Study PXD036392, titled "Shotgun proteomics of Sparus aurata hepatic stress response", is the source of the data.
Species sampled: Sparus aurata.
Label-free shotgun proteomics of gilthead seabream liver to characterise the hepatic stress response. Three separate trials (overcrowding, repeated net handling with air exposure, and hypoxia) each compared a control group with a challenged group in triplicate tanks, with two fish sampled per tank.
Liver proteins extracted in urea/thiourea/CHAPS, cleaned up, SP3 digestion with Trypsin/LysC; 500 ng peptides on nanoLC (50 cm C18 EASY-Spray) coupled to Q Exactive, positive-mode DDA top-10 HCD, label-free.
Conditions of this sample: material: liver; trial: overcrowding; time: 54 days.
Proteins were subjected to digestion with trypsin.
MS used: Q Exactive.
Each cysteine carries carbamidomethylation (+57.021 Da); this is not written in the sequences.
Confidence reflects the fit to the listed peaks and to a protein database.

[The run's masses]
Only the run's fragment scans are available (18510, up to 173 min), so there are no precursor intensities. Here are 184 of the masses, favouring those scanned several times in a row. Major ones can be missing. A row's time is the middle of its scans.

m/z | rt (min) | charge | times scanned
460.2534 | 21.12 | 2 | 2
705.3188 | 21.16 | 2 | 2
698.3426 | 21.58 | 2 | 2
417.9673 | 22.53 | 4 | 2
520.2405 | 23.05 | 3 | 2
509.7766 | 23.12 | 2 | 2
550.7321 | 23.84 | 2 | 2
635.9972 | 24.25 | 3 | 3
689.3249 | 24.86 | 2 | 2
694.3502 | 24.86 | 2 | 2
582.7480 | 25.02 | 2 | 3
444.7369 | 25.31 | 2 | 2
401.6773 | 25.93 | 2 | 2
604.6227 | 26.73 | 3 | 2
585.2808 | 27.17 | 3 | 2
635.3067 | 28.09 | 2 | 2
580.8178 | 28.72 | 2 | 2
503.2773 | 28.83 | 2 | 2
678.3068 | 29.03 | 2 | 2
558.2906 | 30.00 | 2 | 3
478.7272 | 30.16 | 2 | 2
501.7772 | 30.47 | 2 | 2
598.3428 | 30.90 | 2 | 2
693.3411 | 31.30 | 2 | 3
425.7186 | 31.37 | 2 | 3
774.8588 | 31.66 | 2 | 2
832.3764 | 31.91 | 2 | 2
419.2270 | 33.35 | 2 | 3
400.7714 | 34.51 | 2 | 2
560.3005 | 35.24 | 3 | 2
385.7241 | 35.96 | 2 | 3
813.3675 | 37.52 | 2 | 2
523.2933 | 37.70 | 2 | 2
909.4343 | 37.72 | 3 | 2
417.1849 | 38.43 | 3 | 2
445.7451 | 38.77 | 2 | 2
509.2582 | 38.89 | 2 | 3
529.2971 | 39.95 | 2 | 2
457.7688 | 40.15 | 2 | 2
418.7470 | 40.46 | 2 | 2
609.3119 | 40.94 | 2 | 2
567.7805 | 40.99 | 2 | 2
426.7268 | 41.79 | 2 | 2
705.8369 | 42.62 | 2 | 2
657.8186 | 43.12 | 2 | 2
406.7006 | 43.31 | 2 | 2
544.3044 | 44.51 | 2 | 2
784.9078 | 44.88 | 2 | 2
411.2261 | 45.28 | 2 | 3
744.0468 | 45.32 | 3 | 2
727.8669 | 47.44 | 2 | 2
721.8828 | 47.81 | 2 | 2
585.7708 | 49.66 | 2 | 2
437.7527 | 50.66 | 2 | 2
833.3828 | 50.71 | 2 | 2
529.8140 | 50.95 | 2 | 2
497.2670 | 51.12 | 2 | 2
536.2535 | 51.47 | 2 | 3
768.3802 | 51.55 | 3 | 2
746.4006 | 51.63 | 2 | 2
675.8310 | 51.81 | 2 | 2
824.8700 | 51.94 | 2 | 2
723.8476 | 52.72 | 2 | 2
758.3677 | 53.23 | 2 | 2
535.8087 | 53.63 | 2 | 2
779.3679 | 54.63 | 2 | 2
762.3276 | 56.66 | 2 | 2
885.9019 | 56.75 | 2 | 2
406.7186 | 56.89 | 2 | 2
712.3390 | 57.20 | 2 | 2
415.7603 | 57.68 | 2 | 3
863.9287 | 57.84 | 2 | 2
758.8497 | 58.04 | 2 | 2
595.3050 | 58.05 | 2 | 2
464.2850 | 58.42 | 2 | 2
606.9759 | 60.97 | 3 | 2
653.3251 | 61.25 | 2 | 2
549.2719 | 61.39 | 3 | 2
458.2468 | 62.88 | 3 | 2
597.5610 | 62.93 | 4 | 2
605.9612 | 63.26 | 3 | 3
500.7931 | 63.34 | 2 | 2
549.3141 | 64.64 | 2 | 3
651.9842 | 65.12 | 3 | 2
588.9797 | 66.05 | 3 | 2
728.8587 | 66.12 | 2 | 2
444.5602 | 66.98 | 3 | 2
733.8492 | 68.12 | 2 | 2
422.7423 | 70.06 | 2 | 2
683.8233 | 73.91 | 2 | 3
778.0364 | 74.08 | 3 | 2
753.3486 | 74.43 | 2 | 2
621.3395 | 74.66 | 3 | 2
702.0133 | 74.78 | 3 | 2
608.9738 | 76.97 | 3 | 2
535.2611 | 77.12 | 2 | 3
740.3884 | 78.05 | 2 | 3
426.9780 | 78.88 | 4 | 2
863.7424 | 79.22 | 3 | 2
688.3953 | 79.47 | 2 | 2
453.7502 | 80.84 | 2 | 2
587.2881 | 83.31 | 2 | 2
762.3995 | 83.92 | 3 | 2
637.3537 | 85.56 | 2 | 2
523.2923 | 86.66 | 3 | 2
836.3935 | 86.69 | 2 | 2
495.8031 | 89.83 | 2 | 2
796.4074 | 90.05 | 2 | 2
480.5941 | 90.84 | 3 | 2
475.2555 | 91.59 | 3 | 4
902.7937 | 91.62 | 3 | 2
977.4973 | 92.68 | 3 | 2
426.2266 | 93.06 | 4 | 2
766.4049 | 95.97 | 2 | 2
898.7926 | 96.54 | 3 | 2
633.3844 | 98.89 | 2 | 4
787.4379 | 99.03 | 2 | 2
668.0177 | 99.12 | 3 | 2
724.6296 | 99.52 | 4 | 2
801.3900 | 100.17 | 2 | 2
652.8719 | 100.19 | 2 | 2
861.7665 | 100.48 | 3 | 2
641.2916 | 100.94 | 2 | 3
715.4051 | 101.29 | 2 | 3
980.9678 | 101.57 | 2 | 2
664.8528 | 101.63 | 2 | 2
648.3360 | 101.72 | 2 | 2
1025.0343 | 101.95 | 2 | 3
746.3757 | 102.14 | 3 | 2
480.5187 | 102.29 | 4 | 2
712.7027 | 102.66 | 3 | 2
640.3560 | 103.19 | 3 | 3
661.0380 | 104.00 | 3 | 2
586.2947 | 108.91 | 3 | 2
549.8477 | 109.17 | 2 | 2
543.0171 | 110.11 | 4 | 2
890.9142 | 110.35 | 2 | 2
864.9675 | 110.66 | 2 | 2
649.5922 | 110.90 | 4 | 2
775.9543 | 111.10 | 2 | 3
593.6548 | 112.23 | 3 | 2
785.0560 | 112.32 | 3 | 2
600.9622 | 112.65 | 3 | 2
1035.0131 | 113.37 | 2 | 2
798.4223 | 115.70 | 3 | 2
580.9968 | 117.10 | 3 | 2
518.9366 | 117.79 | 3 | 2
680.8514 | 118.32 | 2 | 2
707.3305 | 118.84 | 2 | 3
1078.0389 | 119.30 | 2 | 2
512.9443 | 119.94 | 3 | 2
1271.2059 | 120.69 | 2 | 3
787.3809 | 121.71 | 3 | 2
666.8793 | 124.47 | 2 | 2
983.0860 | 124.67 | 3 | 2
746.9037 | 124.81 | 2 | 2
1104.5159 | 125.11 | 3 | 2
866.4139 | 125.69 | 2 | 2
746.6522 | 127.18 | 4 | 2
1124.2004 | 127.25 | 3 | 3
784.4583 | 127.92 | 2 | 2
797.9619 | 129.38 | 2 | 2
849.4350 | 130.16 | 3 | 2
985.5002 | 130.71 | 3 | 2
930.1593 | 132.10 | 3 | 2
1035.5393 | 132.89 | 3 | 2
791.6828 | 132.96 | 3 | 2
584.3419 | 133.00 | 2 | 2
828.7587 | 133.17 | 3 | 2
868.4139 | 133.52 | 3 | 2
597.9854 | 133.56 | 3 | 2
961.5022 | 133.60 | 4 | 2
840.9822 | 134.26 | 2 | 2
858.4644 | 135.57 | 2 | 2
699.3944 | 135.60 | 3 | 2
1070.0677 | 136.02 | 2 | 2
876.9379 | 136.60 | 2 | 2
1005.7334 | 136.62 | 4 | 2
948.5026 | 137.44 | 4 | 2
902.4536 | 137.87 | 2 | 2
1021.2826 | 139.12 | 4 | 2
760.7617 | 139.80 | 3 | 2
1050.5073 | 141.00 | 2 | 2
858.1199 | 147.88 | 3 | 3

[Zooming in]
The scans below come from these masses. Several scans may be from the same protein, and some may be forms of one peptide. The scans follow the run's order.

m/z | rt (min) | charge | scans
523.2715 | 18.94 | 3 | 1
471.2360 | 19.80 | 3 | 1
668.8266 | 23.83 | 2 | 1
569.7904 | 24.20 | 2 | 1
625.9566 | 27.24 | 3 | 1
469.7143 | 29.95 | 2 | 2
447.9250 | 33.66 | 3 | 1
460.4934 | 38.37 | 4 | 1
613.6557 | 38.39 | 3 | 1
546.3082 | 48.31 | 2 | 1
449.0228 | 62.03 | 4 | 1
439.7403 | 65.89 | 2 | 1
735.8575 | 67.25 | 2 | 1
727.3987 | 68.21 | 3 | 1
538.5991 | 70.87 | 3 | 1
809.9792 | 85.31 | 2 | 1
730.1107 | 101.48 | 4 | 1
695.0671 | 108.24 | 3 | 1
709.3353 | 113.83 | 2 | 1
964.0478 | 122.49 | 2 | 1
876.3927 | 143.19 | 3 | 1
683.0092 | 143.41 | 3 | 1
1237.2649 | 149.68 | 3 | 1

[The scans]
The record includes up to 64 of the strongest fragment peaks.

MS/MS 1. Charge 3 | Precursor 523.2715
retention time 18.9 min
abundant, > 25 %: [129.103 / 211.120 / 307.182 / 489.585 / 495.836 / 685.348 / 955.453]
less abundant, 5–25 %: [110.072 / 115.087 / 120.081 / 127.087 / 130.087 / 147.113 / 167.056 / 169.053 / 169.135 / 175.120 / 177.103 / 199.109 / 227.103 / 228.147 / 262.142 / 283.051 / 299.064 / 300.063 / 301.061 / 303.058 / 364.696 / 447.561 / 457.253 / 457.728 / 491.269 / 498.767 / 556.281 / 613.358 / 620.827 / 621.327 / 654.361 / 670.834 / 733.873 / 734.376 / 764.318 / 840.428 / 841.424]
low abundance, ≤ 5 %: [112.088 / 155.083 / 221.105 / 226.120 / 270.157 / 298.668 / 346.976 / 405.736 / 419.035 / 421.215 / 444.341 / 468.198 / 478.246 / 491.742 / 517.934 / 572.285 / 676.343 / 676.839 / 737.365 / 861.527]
Peaks accounted for:
175.12 y1 +R
613.36 y5
307.18 y5(2+)
364.70 y6(2+) +D
457.73 y8(2+) +AD
670.83 y12(2+)
447.56 y12(3+)
228.15 b2 +AR
654.36 b6
840.43 b8 +AD
955.45 b9 +D
270.16 y4-17(2+)
298.67 y5-17(2+)
211.12 b2-17
112.09 immonium R-17
Rank 1: ARPTVEADDGPQRR
Reliability: probable, 90%

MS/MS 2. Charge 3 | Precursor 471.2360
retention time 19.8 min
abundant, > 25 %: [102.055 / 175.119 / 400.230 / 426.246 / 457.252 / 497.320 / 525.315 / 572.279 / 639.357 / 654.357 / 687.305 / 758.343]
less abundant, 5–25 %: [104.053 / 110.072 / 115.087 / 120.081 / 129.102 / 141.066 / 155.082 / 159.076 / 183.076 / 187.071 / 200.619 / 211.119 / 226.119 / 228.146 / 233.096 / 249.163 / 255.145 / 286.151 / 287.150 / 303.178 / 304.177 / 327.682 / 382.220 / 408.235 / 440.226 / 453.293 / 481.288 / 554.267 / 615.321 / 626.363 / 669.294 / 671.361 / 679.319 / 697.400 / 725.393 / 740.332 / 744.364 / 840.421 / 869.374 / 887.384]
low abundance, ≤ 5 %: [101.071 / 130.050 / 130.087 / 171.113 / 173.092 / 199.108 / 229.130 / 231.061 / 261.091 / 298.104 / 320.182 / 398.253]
Compared with scan 1, the neutral mass is about 156.11 Da lighter. The peaks in common include scan 1's b2, b6, b8 and y1. Shifted by that mass, divided by the ion's charge: scan 1's y5 to 457.25 (y4 here), y5(2+) to 229.13 (y4(2+) here).
Peaks accounted for:
175.12 y1 +R
303.18 y2 +Q
400.23 y3 +P
200.62 y3(2+)
457.25 y4 +G
229.13 y4(2+)
572.28 y5 +D
687.31 y6 +D
758.34 y7 +A
887.38 y8 +E
228.15 b2 +AR
426.25 b4 +PT
525.32 b5 +V
654.36 b6 +E
327.68 b6(2+)
725.39 b7 +A
840.42 b8 +D
286.15 y2-17
382.22 y3-18
440.23 y4-17
554.27 y5-18
669.29 y6-18
740.33 y7-18
869.37 y8-18
211.12 b2-17
408.24 b4-18
398.25 a4
497.32 a5
626.36 a6
697.40 a7
155.08 int. GP
159.08 int. AD-28
171.11 int. PT-28
187.07 int. AD
199.11 int. PT
226.12 int. PQ
231.06 int. DD
101.07 immonium Q
102.06 immonium E
Rank 1: ARPTVEADDGPQR
Reliability: secure, 99%

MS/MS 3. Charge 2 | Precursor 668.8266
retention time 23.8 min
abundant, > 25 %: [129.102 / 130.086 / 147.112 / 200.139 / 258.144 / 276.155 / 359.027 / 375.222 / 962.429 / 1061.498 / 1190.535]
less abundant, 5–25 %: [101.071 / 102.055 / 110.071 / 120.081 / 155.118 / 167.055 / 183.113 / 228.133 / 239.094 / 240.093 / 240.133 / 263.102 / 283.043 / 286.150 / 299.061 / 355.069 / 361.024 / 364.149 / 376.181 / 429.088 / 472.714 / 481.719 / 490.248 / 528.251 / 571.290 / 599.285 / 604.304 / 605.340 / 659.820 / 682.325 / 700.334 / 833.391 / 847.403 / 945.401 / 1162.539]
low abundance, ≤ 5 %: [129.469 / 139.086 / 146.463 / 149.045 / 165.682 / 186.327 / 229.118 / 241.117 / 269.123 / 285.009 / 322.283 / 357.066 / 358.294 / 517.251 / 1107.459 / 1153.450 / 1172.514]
Peaks accounted for:
147.11 y1 +K
276.16 y2 +E
375.22 y3 +V
490.25 y4 +D
604.30 y10(2+)
286.15 b2 +ER
528.25 b4 +QN
599.29 b5 +A
700.33 b6 +T
847.40 b7 +F
962.43 b8 +D
481.72 b8(2+)
1061.50 b9 +V
1190.54 b10 +E
129.10 y1-18
130.09 y1-17
258.14 y2-18
517.25 y9-18(2+)
269.12 b2-17
682.33 b6-18
945.40 b8-17
472.71 b8-18(2+)
102.06 a1
571.29 a5
1162.54 a10
659.82 precursor-18(2+)
229.12 int. VE
263.10 int. FD
364.15 int. TFD
101.07 immonium Q
120.08 immonium F
Rank 1: ERQNATFDVEK
Reliability: secure, 99%

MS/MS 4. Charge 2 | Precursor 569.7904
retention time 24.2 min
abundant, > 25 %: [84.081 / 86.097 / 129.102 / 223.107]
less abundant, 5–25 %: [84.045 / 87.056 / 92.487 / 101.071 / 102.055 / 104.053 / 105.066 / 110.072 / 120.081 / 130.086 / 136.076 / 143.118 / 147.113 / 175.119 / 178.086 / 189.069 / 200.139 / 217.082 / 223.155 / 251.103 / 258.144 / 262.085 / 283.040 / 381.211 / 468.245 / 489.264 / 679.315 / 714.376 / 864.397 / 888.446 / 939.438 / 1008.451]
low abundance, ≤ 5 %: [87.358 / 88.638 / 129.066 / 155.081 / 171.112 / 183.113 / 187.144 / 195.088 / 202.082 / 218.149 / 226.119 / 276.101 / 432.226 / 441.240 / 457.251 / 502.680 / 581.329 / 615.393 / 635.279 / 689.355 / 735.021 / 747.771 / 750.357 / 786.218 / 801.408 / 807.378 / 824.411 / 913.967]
Peaks accounted for:
147.11 y1 +K
381.21 y3 +SF
468.25 y4 +S
581.33 y5 +L
824.41 y7 +QD
939.44 y8 +D
200.14 b2 +AK
129.10 y1-18
130.09 y1-17
183.11 b2-17
84.05 immonium Q-17
84.08 immonium K-17
86.10 immonium L/I
101.07 immonium Q
120.08 immonium F
Rank 1: AKDQDLSSFK
Reliability: secure, 99%
Probable second peptide in the scan: MGSGGAGGQFDR (2+, m/z 570.25): y1 175.12, b2 189.07, b3 276.10, y6 679.32, y7 750.36, y8 807.38, y9 864.40, y11 1008.45

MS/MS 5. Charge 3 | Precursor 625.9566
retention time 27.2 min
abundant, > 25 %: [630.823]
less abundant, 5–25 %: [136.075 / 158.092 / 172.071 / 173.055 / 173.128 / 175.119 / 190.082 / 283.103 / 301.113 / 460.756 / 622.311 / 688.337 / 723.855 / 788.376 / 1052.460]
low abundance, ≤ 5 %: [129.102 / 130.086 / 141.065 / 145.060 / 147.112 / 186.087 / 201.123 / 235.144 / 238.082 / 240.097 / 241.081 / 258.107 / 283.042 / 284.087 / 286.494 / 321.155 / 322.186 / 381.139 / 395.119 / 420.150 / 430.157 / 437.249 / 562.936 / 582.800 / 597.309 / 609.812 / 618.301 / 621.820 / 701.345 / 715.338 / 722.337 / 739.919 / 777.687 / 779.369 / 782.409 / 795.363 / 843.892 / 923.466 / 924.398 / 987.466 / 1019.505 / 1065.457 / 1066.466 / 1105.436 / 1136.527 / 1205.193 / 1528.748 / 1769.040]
Peaks accounted for:
175.12 y1 +R
437.25 y3 +VY
460.76 y7(2+)
630.82 y10(2+) +PQD
688.34 y11(2+) +D
723.86 y12(2+) +A
788.38 y13(2+) +E
173.06 b2 +DG
301.11 b3 +Q
430.16 b4 +E
158.09 y1-17
321.16 y2-17
621.82 y10-18(2+)
622.31 y10-17(2+)
715.34 y12-17(2+)
779.37 y13-18(2+)
843.89 y14-17(2+)
283.10 b3-18
284.09 b3-17
145.06 a2
186.09 int. GQ
240.10 int. QE-18
258.11 int. QE
136.08 immonium Y
Rank 1: DGQEADPQDNNRVVYR
Reliability: secure, 99%

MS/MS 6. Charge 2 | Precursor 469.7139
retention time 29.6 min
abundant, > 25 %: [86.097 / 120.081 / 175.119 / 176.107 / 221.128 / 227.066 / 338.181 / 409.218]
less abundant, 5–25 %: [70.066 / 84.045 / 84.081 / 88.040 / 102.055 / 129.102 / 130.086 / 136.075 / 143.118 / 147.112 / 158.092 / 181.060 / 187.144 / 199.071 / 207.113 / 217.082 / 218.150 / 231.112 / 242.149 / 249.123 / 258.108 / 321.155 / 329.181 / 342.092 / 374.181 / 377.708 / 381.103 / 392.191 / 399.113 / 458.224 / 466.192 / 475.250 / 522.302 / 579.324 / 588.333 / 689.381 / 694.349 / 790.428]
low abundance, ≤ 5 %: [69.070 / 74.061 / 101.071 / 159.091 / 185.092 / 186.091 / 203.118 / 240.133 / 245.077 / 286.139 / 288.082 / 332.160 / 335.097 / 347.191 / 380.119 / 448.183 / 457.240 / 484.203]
Peaks accounted for:
175.12 y1 +R
338.18 y2 +Y
409.22 y3 +A
522.30 y4 +I
579.32 y5 +G
694.35 y6 +D
245.08 b2 +ED
158.09 y1-17
321.16 y2-17
392.19 y3-17
227.07 b2-18
342.09 b3-18
399.11 b4-18
102.06 a1
217.08 a2
242.15 int. GIA
286.14 int. DGI
288.08 int. DDG
84.05 immonium E-18
86.10 immonium L/I
88.04 immonium D
136.08 immonium Y
Rank 1: EDDGIAYR
Reliability: secure, 99%

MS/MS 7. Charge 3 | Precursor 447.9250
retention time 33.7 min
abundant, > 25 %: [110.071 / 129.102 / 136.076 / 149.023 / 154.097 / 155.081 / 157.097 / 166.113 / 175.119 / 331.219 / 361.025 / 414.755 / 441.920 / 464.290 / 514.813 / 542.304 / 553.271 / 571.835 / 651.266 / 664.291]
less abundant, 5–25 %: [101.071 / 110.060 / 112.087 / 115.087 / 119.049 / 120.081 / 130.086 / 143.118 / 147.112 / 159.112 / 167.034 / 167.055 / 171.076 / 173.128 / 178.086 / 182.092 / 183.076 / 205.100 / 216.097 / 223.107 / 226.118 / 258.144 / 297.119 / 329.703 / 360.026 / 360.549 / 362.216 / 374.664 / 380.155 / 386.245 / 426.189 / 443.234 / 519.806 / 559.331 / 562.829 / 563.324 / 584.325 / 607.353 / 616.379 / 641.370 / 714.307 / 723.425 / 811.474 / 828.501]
Peaks accounted for:
175.12 y1 +R
331.22 y2 +R
166.11 y2(2+)
559.33 y4 +VE
329.70 y5(2+) +V
386.25 y6(2+) +L
828.50 y7 +G
414.76 y7(2+)
464.29 y8(2+) +V
514.81 y9(2+) +T
571.84 y10(2+) +N
607.35 y11(2+) +A
584.33 b11(2+)
443.23 y3-17
542.30 y4-17
641.37 y5-17
811.47 y7-17
562.83 y10-18(2+)
563.32 y10-17(2+)
182.09 b2-18
183.08 b2-17
297.12 b3-17
553.27 b6-18
101.07 a1
441.92 precursor-18(3+)
129.10 int. VG-28
157.10 int. VG
216.10 int. NT
258.14 int. TVG
112.09 immonium R-17
Rank 1: QANTVGLVVERR
Reliability: secure, 99%

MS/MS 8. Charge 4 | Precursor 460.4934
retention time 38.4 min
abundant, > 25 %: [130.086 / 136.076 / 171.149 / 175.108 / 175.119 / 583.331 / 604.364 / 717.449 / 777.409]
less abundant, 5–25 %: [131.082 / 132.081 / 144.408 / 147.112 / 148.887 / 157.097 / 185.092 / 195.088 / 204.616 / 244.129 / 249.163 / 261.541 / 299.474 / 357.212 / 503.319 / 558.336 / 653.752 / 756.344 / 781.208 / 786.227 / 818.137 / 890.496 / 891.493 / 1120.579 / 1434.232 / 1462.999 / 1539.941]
Peaks accounted for:
175.12 y1 +R
583.33 y5
777.41 y7 +GH
890.50 y8 +I
1120.58 y10 +TE
357.21 b4
171.15 a2
136.08 immonium Y
891.49 y8+i
Rank 1: VVGTYAQTEIGHGTHLR
Reliability: probable, 90%

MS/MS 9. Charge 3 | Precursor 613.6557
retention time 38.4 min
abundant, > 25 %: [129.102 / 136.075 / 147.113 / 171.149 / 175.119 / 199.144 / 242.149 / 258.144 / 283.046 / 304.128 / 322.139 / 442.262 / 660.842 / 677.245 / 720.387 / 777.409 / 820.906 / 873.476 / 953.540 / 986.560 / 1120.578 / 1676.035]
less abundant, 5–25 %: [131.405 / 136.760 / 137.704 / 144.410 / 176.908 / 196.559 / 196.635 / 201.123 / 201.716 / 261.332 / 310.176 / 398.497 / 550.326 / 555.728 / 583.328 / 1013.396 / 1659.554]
Same neutral mass as scan 8, in a different charge state and at about the same time. Recurring here: scan 8's y1, y5, y7 and y10.
Peaks accounted for:
175.12 y1 +R
583.33 y5
720.39 y6 +H
777.41 y7 +G
1120.58 y10 +TEI
820.91 y15(2+)
199.14 b2 +VV
873.48 y8-17
171.15 a2
258.14 int. VGT
304.13 int. GTY-18
322.14 int. GTY
136.08 immonium Y
Rank 1: VVGTYAQTEIGHGTHLR
Reliability: probable, 90%

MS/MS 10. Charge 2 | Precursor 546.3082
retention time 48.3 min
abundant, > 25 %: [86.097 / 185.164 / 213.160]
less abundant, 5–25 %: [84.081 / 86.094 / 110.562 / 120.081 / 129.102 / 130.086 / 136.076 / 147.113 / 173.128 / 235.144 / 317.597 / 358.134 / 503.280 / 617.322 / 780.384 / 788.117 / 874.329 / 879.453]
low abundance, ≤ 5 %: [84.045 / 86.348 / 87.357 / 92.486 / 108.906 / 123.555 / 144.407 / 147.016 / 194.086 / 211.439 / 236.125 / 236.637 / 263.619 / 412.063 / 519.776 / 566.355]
Peaks accounted for:
147.11 y1 +K
503.28 y4 +NEL
617.32 y5 +N
780.38 y6 +Y
879.45 y7 +V
213.16 b2 +IV
129.10 y1-18
130.09 y1-17
185.16 a2
358.13 int. NNE
84.05 immonium E-18
84.08 immonium K-17
86.10 immonium L/I
136.08 immonium Y
Rank 1: IVVYNNELK
Reliability: secure, 99%

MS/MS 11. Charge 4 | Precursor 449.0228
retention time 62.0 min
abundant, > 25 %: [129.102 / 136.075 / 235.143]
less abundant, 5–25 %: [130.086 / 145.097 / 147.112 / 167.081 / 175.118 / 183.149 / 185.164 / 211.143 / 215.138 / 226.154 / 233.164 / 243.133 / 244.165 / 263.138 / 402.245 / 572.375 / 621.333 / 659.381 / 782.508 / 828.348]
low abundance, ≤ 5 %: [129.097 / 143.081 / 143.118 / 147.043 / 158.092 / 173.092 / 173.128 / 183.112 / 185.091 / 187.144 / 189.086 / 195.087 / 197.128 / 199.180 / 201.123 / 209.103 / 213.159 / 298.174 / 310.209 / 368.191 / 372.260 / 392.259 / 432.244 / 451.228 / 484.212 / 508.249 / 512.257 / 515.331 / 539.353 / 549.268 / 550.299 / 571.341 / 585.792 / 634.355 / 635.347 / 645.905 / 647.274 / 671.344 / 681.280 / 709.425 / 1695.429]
Peaks accounted for:
147.11 y1 +K
244.17 y2 +P
372.26 y3 +K
572.38 y5 +SL
782.51 y7 +PI
709.43 y13(2+)
263.14 b2 +YV
129.10 y1-18
130.09 y1-17
226.15 y2-18
235.14 a2
173.13 int. IS-28
183.11 int. IS-18
183.15 int. PI-28
185.16 int. VL-28
195.09 int. HG
201.12 int. IS
209.10 int. AH
211.14 int. PI
213.16 int. VL
215.14 int. LE-28
243.13 int. LE
298.17 int. PIS
451.23 int. LEAH
539.35 int. PISLK
136.08 immonium Y
Rank 1: YVLEAHGLKPISLKPK
Reliability: probable, 90%

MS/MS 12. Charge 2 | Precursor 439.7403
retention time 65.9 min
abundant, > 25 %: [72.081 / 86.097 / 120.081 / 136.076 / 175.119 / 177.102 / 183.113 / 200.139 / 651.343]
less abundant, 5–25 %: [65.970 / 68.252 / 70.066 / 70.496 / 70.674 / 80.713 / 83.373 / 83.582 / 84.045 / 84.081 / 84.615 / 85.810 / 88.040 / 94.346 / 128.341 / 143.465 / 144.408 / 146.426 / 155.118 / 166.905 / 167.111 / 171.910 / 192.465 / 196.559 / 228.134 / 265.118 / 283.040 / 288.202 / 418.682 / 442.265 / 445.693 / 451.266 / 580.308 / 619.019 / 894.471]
Peaks accounted for:
175.12 y1 +R
288.20 y2 +L
451.27 y3 +Y
580.31 y4 +E
651.34 y5 +A
228.13 b2 +NL
200.14 a2
84.05 immonium E-18
86.10 immonium L/I
136.08 immonium Y
Rank 1: NLAEYLR
Reliability: secure, 98%

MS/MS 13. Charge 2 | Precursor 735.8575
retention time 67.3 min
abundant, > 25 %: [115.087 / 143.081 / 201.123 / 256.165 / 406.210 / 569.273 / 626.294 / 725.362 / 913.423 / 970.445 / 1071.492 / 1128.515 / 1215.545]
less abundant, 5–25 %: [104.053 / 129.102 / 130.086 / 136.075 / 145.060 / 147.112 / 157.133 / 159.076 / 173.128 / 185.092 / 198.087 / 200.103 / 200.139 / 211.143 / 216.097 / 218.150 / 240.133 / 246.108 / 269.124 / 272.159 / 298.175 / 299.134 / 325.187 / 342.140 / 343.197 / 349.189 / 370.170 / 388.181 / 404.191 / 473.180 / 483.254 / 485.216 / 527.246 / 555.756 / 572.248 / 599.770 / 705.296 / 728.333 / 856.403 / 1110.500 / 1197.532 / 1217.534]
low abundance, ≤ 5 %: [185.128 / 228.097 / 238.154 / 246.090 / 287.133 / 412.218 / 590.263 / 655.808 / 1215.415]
Peaks accounted for:
147.11 y1 +K
218.15 y2 +A
349.19 y3 +M
406.21 y4 +G
569.27 y5 +Y
626.29 y6 +G
725.36 y7 +V
856.40 y8 +M
913.42 y9 +G
970.45 y10 +G
1071.49 y11 +T
1128.52 y12 +G
1215.55 y13 +S
143.08 b2 +AA
256.17 b3 +L
343.20 b4 +S
129.10 y1-18
130.09 y1-17
200.14 y2-18
201.12 y2-17
527.25 y11-18(2+)
1110.50 y12-18
555.76 y12-18(2+)
1197.53 y13-18
655.81 y14-18(2+)
238.15 b3-18
325.19 b4-18
483.25 b6-18
728.33 b9-18
115.09 a2
145.06 int. SG
157.13 int. AL-28
159.08 int. GT
185.13 int. AL
198.09 int. GTG-18
216.10 int. GTG
228.10 int. SGT-18
246.09 int. GGM
246.11 int. SGT
272.16 int. ALS
104.05 immonium M
136.08 immonium Y
Rank 1: AALSGTGGMVGYGMAK
Reliability: secure, 99%

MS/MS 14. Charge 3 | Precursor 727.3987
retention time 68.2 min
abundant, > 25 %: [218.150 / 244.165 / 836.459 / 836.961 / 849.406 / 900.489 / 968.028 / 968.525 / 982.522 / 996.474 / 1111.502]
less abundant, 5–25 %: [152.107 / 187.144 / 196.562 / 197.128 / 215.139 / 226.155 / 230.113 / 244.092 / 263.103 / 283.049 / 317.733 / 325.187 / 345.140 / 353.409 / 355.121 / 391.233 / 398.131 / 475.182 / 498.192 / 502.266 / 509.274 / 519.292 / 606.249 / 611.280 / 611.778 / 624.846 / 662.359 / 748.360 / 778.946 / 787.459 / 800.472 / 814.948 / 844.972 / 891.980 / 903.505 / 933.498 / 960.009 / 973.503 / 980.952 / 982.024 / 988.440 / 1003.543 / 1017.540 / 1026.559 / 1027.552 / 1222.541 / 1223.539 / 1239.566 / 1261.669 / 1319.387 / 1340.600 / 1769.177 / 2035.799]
Peaks accounted for:
218.15 y2 +AK
509.27 y4 +QY
836.46 y7 +IVD
933.50 y8 +P
891.98 y15(2+)
662.36 b5
903.51 b7 +LQ
778.95 b13(2+)
900.49 b15(2+) +DQ
982.02 b16(2+) +Y
1017.54 b17(2+) +A
1003.54 y17-18(2+)
973.50 b8-17
982.52 b16(2+)+i
Rank 1: RIQTYLQSTRPIVDQYAK
Reliability: secure, 99%

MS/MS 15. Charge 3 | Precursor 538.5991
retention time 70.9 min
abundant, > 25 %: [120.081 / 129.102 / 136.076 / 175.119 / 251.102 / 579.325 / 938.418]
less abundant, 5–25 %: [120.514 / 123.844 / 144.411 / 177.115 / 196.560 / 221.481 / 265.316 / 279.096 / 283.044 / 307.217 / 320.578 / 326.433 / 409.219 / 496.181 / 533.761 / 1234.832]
Against scan 6, this peptide measures about 675.36 Da heavier. The peaks in common include scan 6's y1, y3 and y5.
Peaks accounted for:
175.12 y1 +R
409.22 y3 +AY
579.33 y5 +GI
938.42 y8 +EDD
533.76 y9(2+) +K
279.10 b2 +DY
251.10 a2
136.08 immonium Y
Rank 1: DYGVLKEDDGIAYR
Reliability: probable, 90%

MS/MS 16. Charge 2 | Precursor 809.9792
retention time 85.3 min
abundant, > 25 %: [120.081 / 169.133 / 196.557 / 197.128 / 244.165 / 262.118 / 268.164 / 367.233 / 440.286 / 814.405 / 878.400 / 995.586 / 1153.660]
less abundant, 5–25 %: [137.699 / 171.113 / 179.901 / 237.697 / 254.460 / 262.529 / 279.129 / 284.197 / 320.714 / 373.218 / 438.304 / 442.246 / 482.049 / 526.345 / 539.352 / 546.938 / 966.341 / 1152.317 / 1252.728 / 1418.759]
Peaks accounted for:
244.17 y2 +PK
440.29 y4 +PV
539.35 y5 +V
995.59 y10
1153.66 y12 +SA
1252.73 y13 +V
197.13 b2 +VP
367.23 b4 +VA
169.13 a2
171.11 int. VA
268.16 int. PVA
Rank 1: VPVAVSATAANVVPVPK
Reliability: probable, 85%
Could also be: something else (outside chance, 15%)

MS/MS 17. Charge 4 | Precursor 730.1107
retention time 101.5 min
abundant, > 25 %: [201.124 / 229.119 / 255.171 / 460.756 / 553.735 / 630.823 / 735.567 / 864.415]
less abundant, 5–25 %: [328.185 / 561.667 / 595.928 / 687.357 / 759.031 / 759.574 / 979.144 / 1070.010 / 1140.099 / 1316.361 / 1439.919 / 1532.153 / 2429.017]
Peaks accounted for:
460.76 y7(2+)
630.82 y10(2+) +PQD
229.12 b2 +DL
328.19 b3 +V
201.12 a2
Rank 1: DLVAVMSAVRDGQEADPQDNNRVVYR
Reliability: uncertain, 60%
Could also be: something else (uncertain, 40%)

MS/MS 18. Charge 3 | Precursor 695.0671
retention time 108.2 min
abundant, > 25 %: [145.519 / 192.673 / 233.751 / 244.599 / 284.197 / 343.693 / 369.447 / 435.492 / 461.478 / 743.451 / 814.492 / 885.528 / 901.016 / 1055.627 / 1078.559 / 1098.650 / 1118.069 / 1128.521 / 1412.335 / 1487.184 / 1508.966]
Peaks accounted for:
743.45 y7
814.49 y8 +A
885.53 y9 +A
1055.63 y11 +GL
284.20 b3 +VAI
Rank 1: VAIVTASTDGIGLAAAQALGKR
Reliability: uncertain, 60%
Could also be: something else (uncertain, 40%)

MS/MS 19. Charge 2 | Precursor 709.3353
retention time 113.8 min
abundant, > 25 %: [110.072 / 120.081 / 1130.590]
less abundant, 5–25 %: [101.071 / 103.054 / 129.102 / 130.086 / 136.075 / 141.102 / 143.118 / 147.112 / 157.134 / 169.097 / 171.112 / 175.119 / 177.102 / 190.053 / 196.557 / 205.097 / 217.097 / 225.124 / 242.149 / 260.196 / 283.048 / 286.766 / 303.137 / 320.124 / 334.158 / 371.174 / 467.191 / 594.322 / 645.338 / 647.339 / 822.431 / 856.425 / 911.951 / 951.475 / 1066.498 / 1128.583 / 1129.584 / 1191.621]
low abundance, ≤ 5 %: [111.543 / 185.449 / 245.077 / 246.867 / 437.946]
Peaks accounted for:
147.11 y1 +K
260.20 y2 +L
594.32 y5 +NGY
822.43 y7 +ID
951.48 y8 +E
1066.50 y9 +D
205.10 b2 +FG
467.19 b4 +FD
129.10 y1-18
130.09 y1-17
177.10 a2
320.12 int. GFD
120.08 immonium F
136.08 immonium Y
Rank 1: FGFDEIDNGYLK
Reliability: secure, 99%

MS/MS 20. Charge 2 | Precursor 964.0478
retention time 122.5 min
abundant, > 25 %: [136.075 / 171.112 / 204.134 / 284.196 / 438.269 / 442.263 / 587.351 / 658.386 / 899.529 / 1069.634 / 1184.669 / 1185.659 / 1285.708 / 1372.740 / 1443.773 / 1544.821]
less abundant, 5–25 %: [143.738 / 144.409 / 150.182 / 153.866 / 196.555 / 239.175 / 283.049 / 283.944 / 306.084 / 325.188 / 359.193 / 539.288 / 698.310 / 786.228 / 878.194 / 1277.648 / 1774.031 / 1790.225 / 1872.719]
Peaks accounted for:
204.13 y2 +GK
587.35 y6
658.39 y7 +A
899.53 y10 +GLA
1069.63 y12 +GI
1184.67 y13 +D
1285.71 y14 +T
1372.74 y15 +S
1443.77 y16 +A
1544.82 y17 +T
171.11 b2 +VA
284.20 b3 +I
359.19 int. VTAS
Rank 1: VAIVTASTDGIGLAAAQALGK
Reliability: secure, 99%

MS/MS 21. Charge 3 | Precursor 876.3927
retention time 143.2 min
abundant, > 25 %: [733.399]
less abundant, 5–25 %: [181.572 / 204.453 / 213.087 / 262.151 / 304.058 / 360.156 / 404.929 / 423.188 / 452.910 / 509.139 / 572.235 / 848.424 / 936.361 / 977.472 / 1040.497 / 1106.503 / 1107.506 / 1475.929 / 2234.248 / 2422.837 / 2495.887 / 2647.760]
Peaks accounted for:
262.15 y2 +SR
733.40 y6
848.42 y7 +D
977.47 y8 +E
1106.50 y9 +E
572.24 b5-18
213.09 int. DP
360.16 int. PDF
1107.51 y9+i
Rank 1: EIESMVLNDPDFMEEDPNFLSR
Reliability: uncertain, 60%
Could also be: something else (uncertain, 40%)

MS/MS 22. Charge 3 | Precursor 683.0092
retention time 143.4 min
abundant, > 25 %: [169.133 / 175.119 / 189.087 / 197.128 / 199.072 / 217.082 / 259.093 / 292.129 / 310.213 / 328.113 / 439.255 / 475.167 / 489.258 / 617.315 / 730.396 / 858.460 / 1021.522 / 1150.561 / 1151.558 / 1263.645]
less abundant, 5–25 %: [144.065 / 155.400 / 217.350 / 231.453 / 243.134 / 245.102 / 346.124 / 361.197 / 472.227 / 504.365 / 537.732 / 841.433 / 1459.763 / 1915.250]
Peaks accounted for:
175.12 y1 +R
361.20 y2 +W
489.26 y3 +Q
617.32 y4 +Q
730.40 y5 +L
858.46 y6 +Q
1021.52 y7 +Y
1150.56 y8 +E
1263.65 y9 +L
1459.76 y11 +PV
217.08 b2 +DT
346.12 b3 +E
475.17 b4 +E
472.23 y3-17
841.43 y6-17
199.07 b2-18
328.11 b3-18
189.09 a2
169.13 int. PV-28
197.13 int. PV
243.13 int. EI
259.09 int. EE
292.13 int. YQ
310.21 int. IPV
439.26 int. EIPV
1151.56 y8+i
Rank 1: DTEEIPVLEYQLQQWR
Reliability: secure, 99%

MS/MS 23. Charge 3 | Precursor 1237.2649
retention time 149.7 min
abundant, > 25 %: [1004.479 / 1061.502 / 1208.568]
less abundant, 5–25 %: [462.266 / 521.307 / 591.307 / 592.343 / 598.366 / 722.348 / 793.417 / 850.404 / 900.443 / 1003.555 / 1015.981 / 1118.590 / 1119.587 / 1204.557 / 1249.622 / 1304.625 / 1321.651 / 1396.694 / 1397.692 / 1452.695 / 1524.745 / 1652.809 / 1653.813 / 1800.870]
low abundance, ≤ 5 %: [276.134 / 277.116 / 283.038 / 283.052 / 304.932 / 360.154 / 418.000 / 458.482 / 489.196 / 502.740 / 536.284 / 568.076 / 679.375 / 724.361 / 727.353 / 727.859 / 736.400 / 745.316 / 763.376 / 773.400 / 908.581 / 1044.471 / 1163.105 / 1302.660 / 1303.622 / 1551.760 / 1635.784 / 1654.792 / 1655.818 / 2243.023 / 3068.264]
Peaks accounted for:
462.27 y4
591.31 y5 +E
722.35 y6 +M
850.40 y7 +Q
1004.48 y9 +PG
502.74 y9(2+)
1061.50 y10 +G
1208.57 y11 +F
1321.65 y12 +L
1452.70 y13 +M
1551.76 y14 +V
521.31 b5
592.34 b6 +A
679.38 b7 +S
736.40 b8 +G
793.42 b9 +G
1003.56 b11 +PI
1118.59 b12 +D
1249.62 b13 +M
1396.69 b14 +F
727.35 b15(2+) +G
1524.75 b16 +A
1652.81 b17 +Q
900.44 b18(2+) +F
1044.47 y10-17
1304.63 y12-17
1635.78 b17-17
276.13 int. QF
277.12 int. FE
727.86 b15(2+)+i
1119.59 b12+i
1397.69 b14+i
1653.81 b17+i
Rank 1: (pyro)-QKPALASGGPIDMFGAQFETEVMLFGPGQMETSVR
Reliability: secure, 99%

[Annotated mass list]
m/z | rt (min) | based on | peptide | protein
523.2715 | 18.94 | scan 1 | ARPTVEADDGPQRR | EIF4B
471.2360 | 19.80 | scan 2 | ARPTVEADDGPQR | EIF4B
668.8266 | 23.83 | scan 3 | ERQNATFDVEK | ACOX1
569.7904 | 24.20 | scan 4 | AKDQDLSSFK | LTA4H
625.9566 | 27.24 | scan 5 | DGQEADPQDNNRVVYR | LTA4H
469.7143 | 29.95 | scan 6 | EDDGIAYR | PRDX1
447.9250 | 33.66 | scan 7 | QANTVGLVVERR | HAAO
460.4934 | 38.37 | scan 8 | VVGTYAQTEIGHGTHLR | ACOX1
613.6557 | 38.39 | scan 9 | VVGTYAQTEIGHGTHLR | ACOX1
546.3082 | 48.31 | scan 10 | IVVYNNELK | Arsenite methyltransferase (A0A671XKW9)
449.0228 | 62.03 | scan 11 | YVLEAHGLKPISLKPK | HAL
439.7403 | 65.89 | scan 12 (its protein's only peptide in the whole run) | NLAEYLR | PSMB2 (rests on one peptide)
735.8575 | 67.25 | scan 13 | AALSGTGGMVGYGMAK | QDPR
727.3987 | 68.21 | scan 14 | RIQTYLQSTRPIVDQYAK | CMPK1
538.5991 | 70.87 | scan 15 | DYGVLKEDDGIAYR | PRDX1
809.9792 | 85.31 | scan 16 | VPVAVSATAANVVPVPK | TES
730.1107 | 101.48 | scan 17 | DLVAVMSAVRDGQEADPQDNNRVVYR (uncertain) | LTA4H, if the peptide is right
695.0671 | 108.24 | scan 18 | VAIVTASTDGIGLAAAQALGKR (uncertain) | dhrs4, if the peptide is right
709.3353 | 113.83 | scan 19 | FGFDEIDNGYLK | ACOX1
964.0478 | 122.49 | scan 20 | VAIVTASTDGIGLAAAQALGK | dhrs4
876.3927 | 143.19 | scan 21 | EIESMVLNDPDFMEEDPNFLSR (uncertain) | ACOX1, if the peptide is right
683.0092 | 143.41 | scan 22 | DTEEIPVLEYQLQQWR | ACOX3
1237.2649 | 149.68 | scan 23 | (pyro)-QKPALASGGPIDMFGAQFETEVMLFGPGQMETSVR | HAAO

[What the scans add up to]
- Scans 1 and 2: 2 peptides of Eukaryotic translation initiation factor 4B (EIF4B, A0A671XHA2). These scans cover residues 207-220 of its 647 residues.
- Scans 3, 8, 9 and 19: 3 peptides of Acyl-coenzyme A oxidase (ACOX1, A0A671YI28). These scans cover residues 8-18, 132-148 and 230-241 of its 661 residues. Scan 21 may belong here too.
- Scans 4 and 5: 2 peptides of Leukotriene A(4) hydrolase (LTA4H, A0A671UCF5). These scans cover residues 173-188 and 476-485 of its 875 residues. Scan 17 may belong here too.
- Scans 6 and 15: 2 peptides of Peroxiredoxin-1 (PRDX1, A0A671UQR2). These scans cover residues 115-128 of its 198 residues.
- Scans 7 and 23: 2 peptides of 3-hydroxyanthranilate 3,4-dioxygenase (HAAO, A0A671V7P0). These scans cover residues 99-110 and 193-227 of its 287 residues.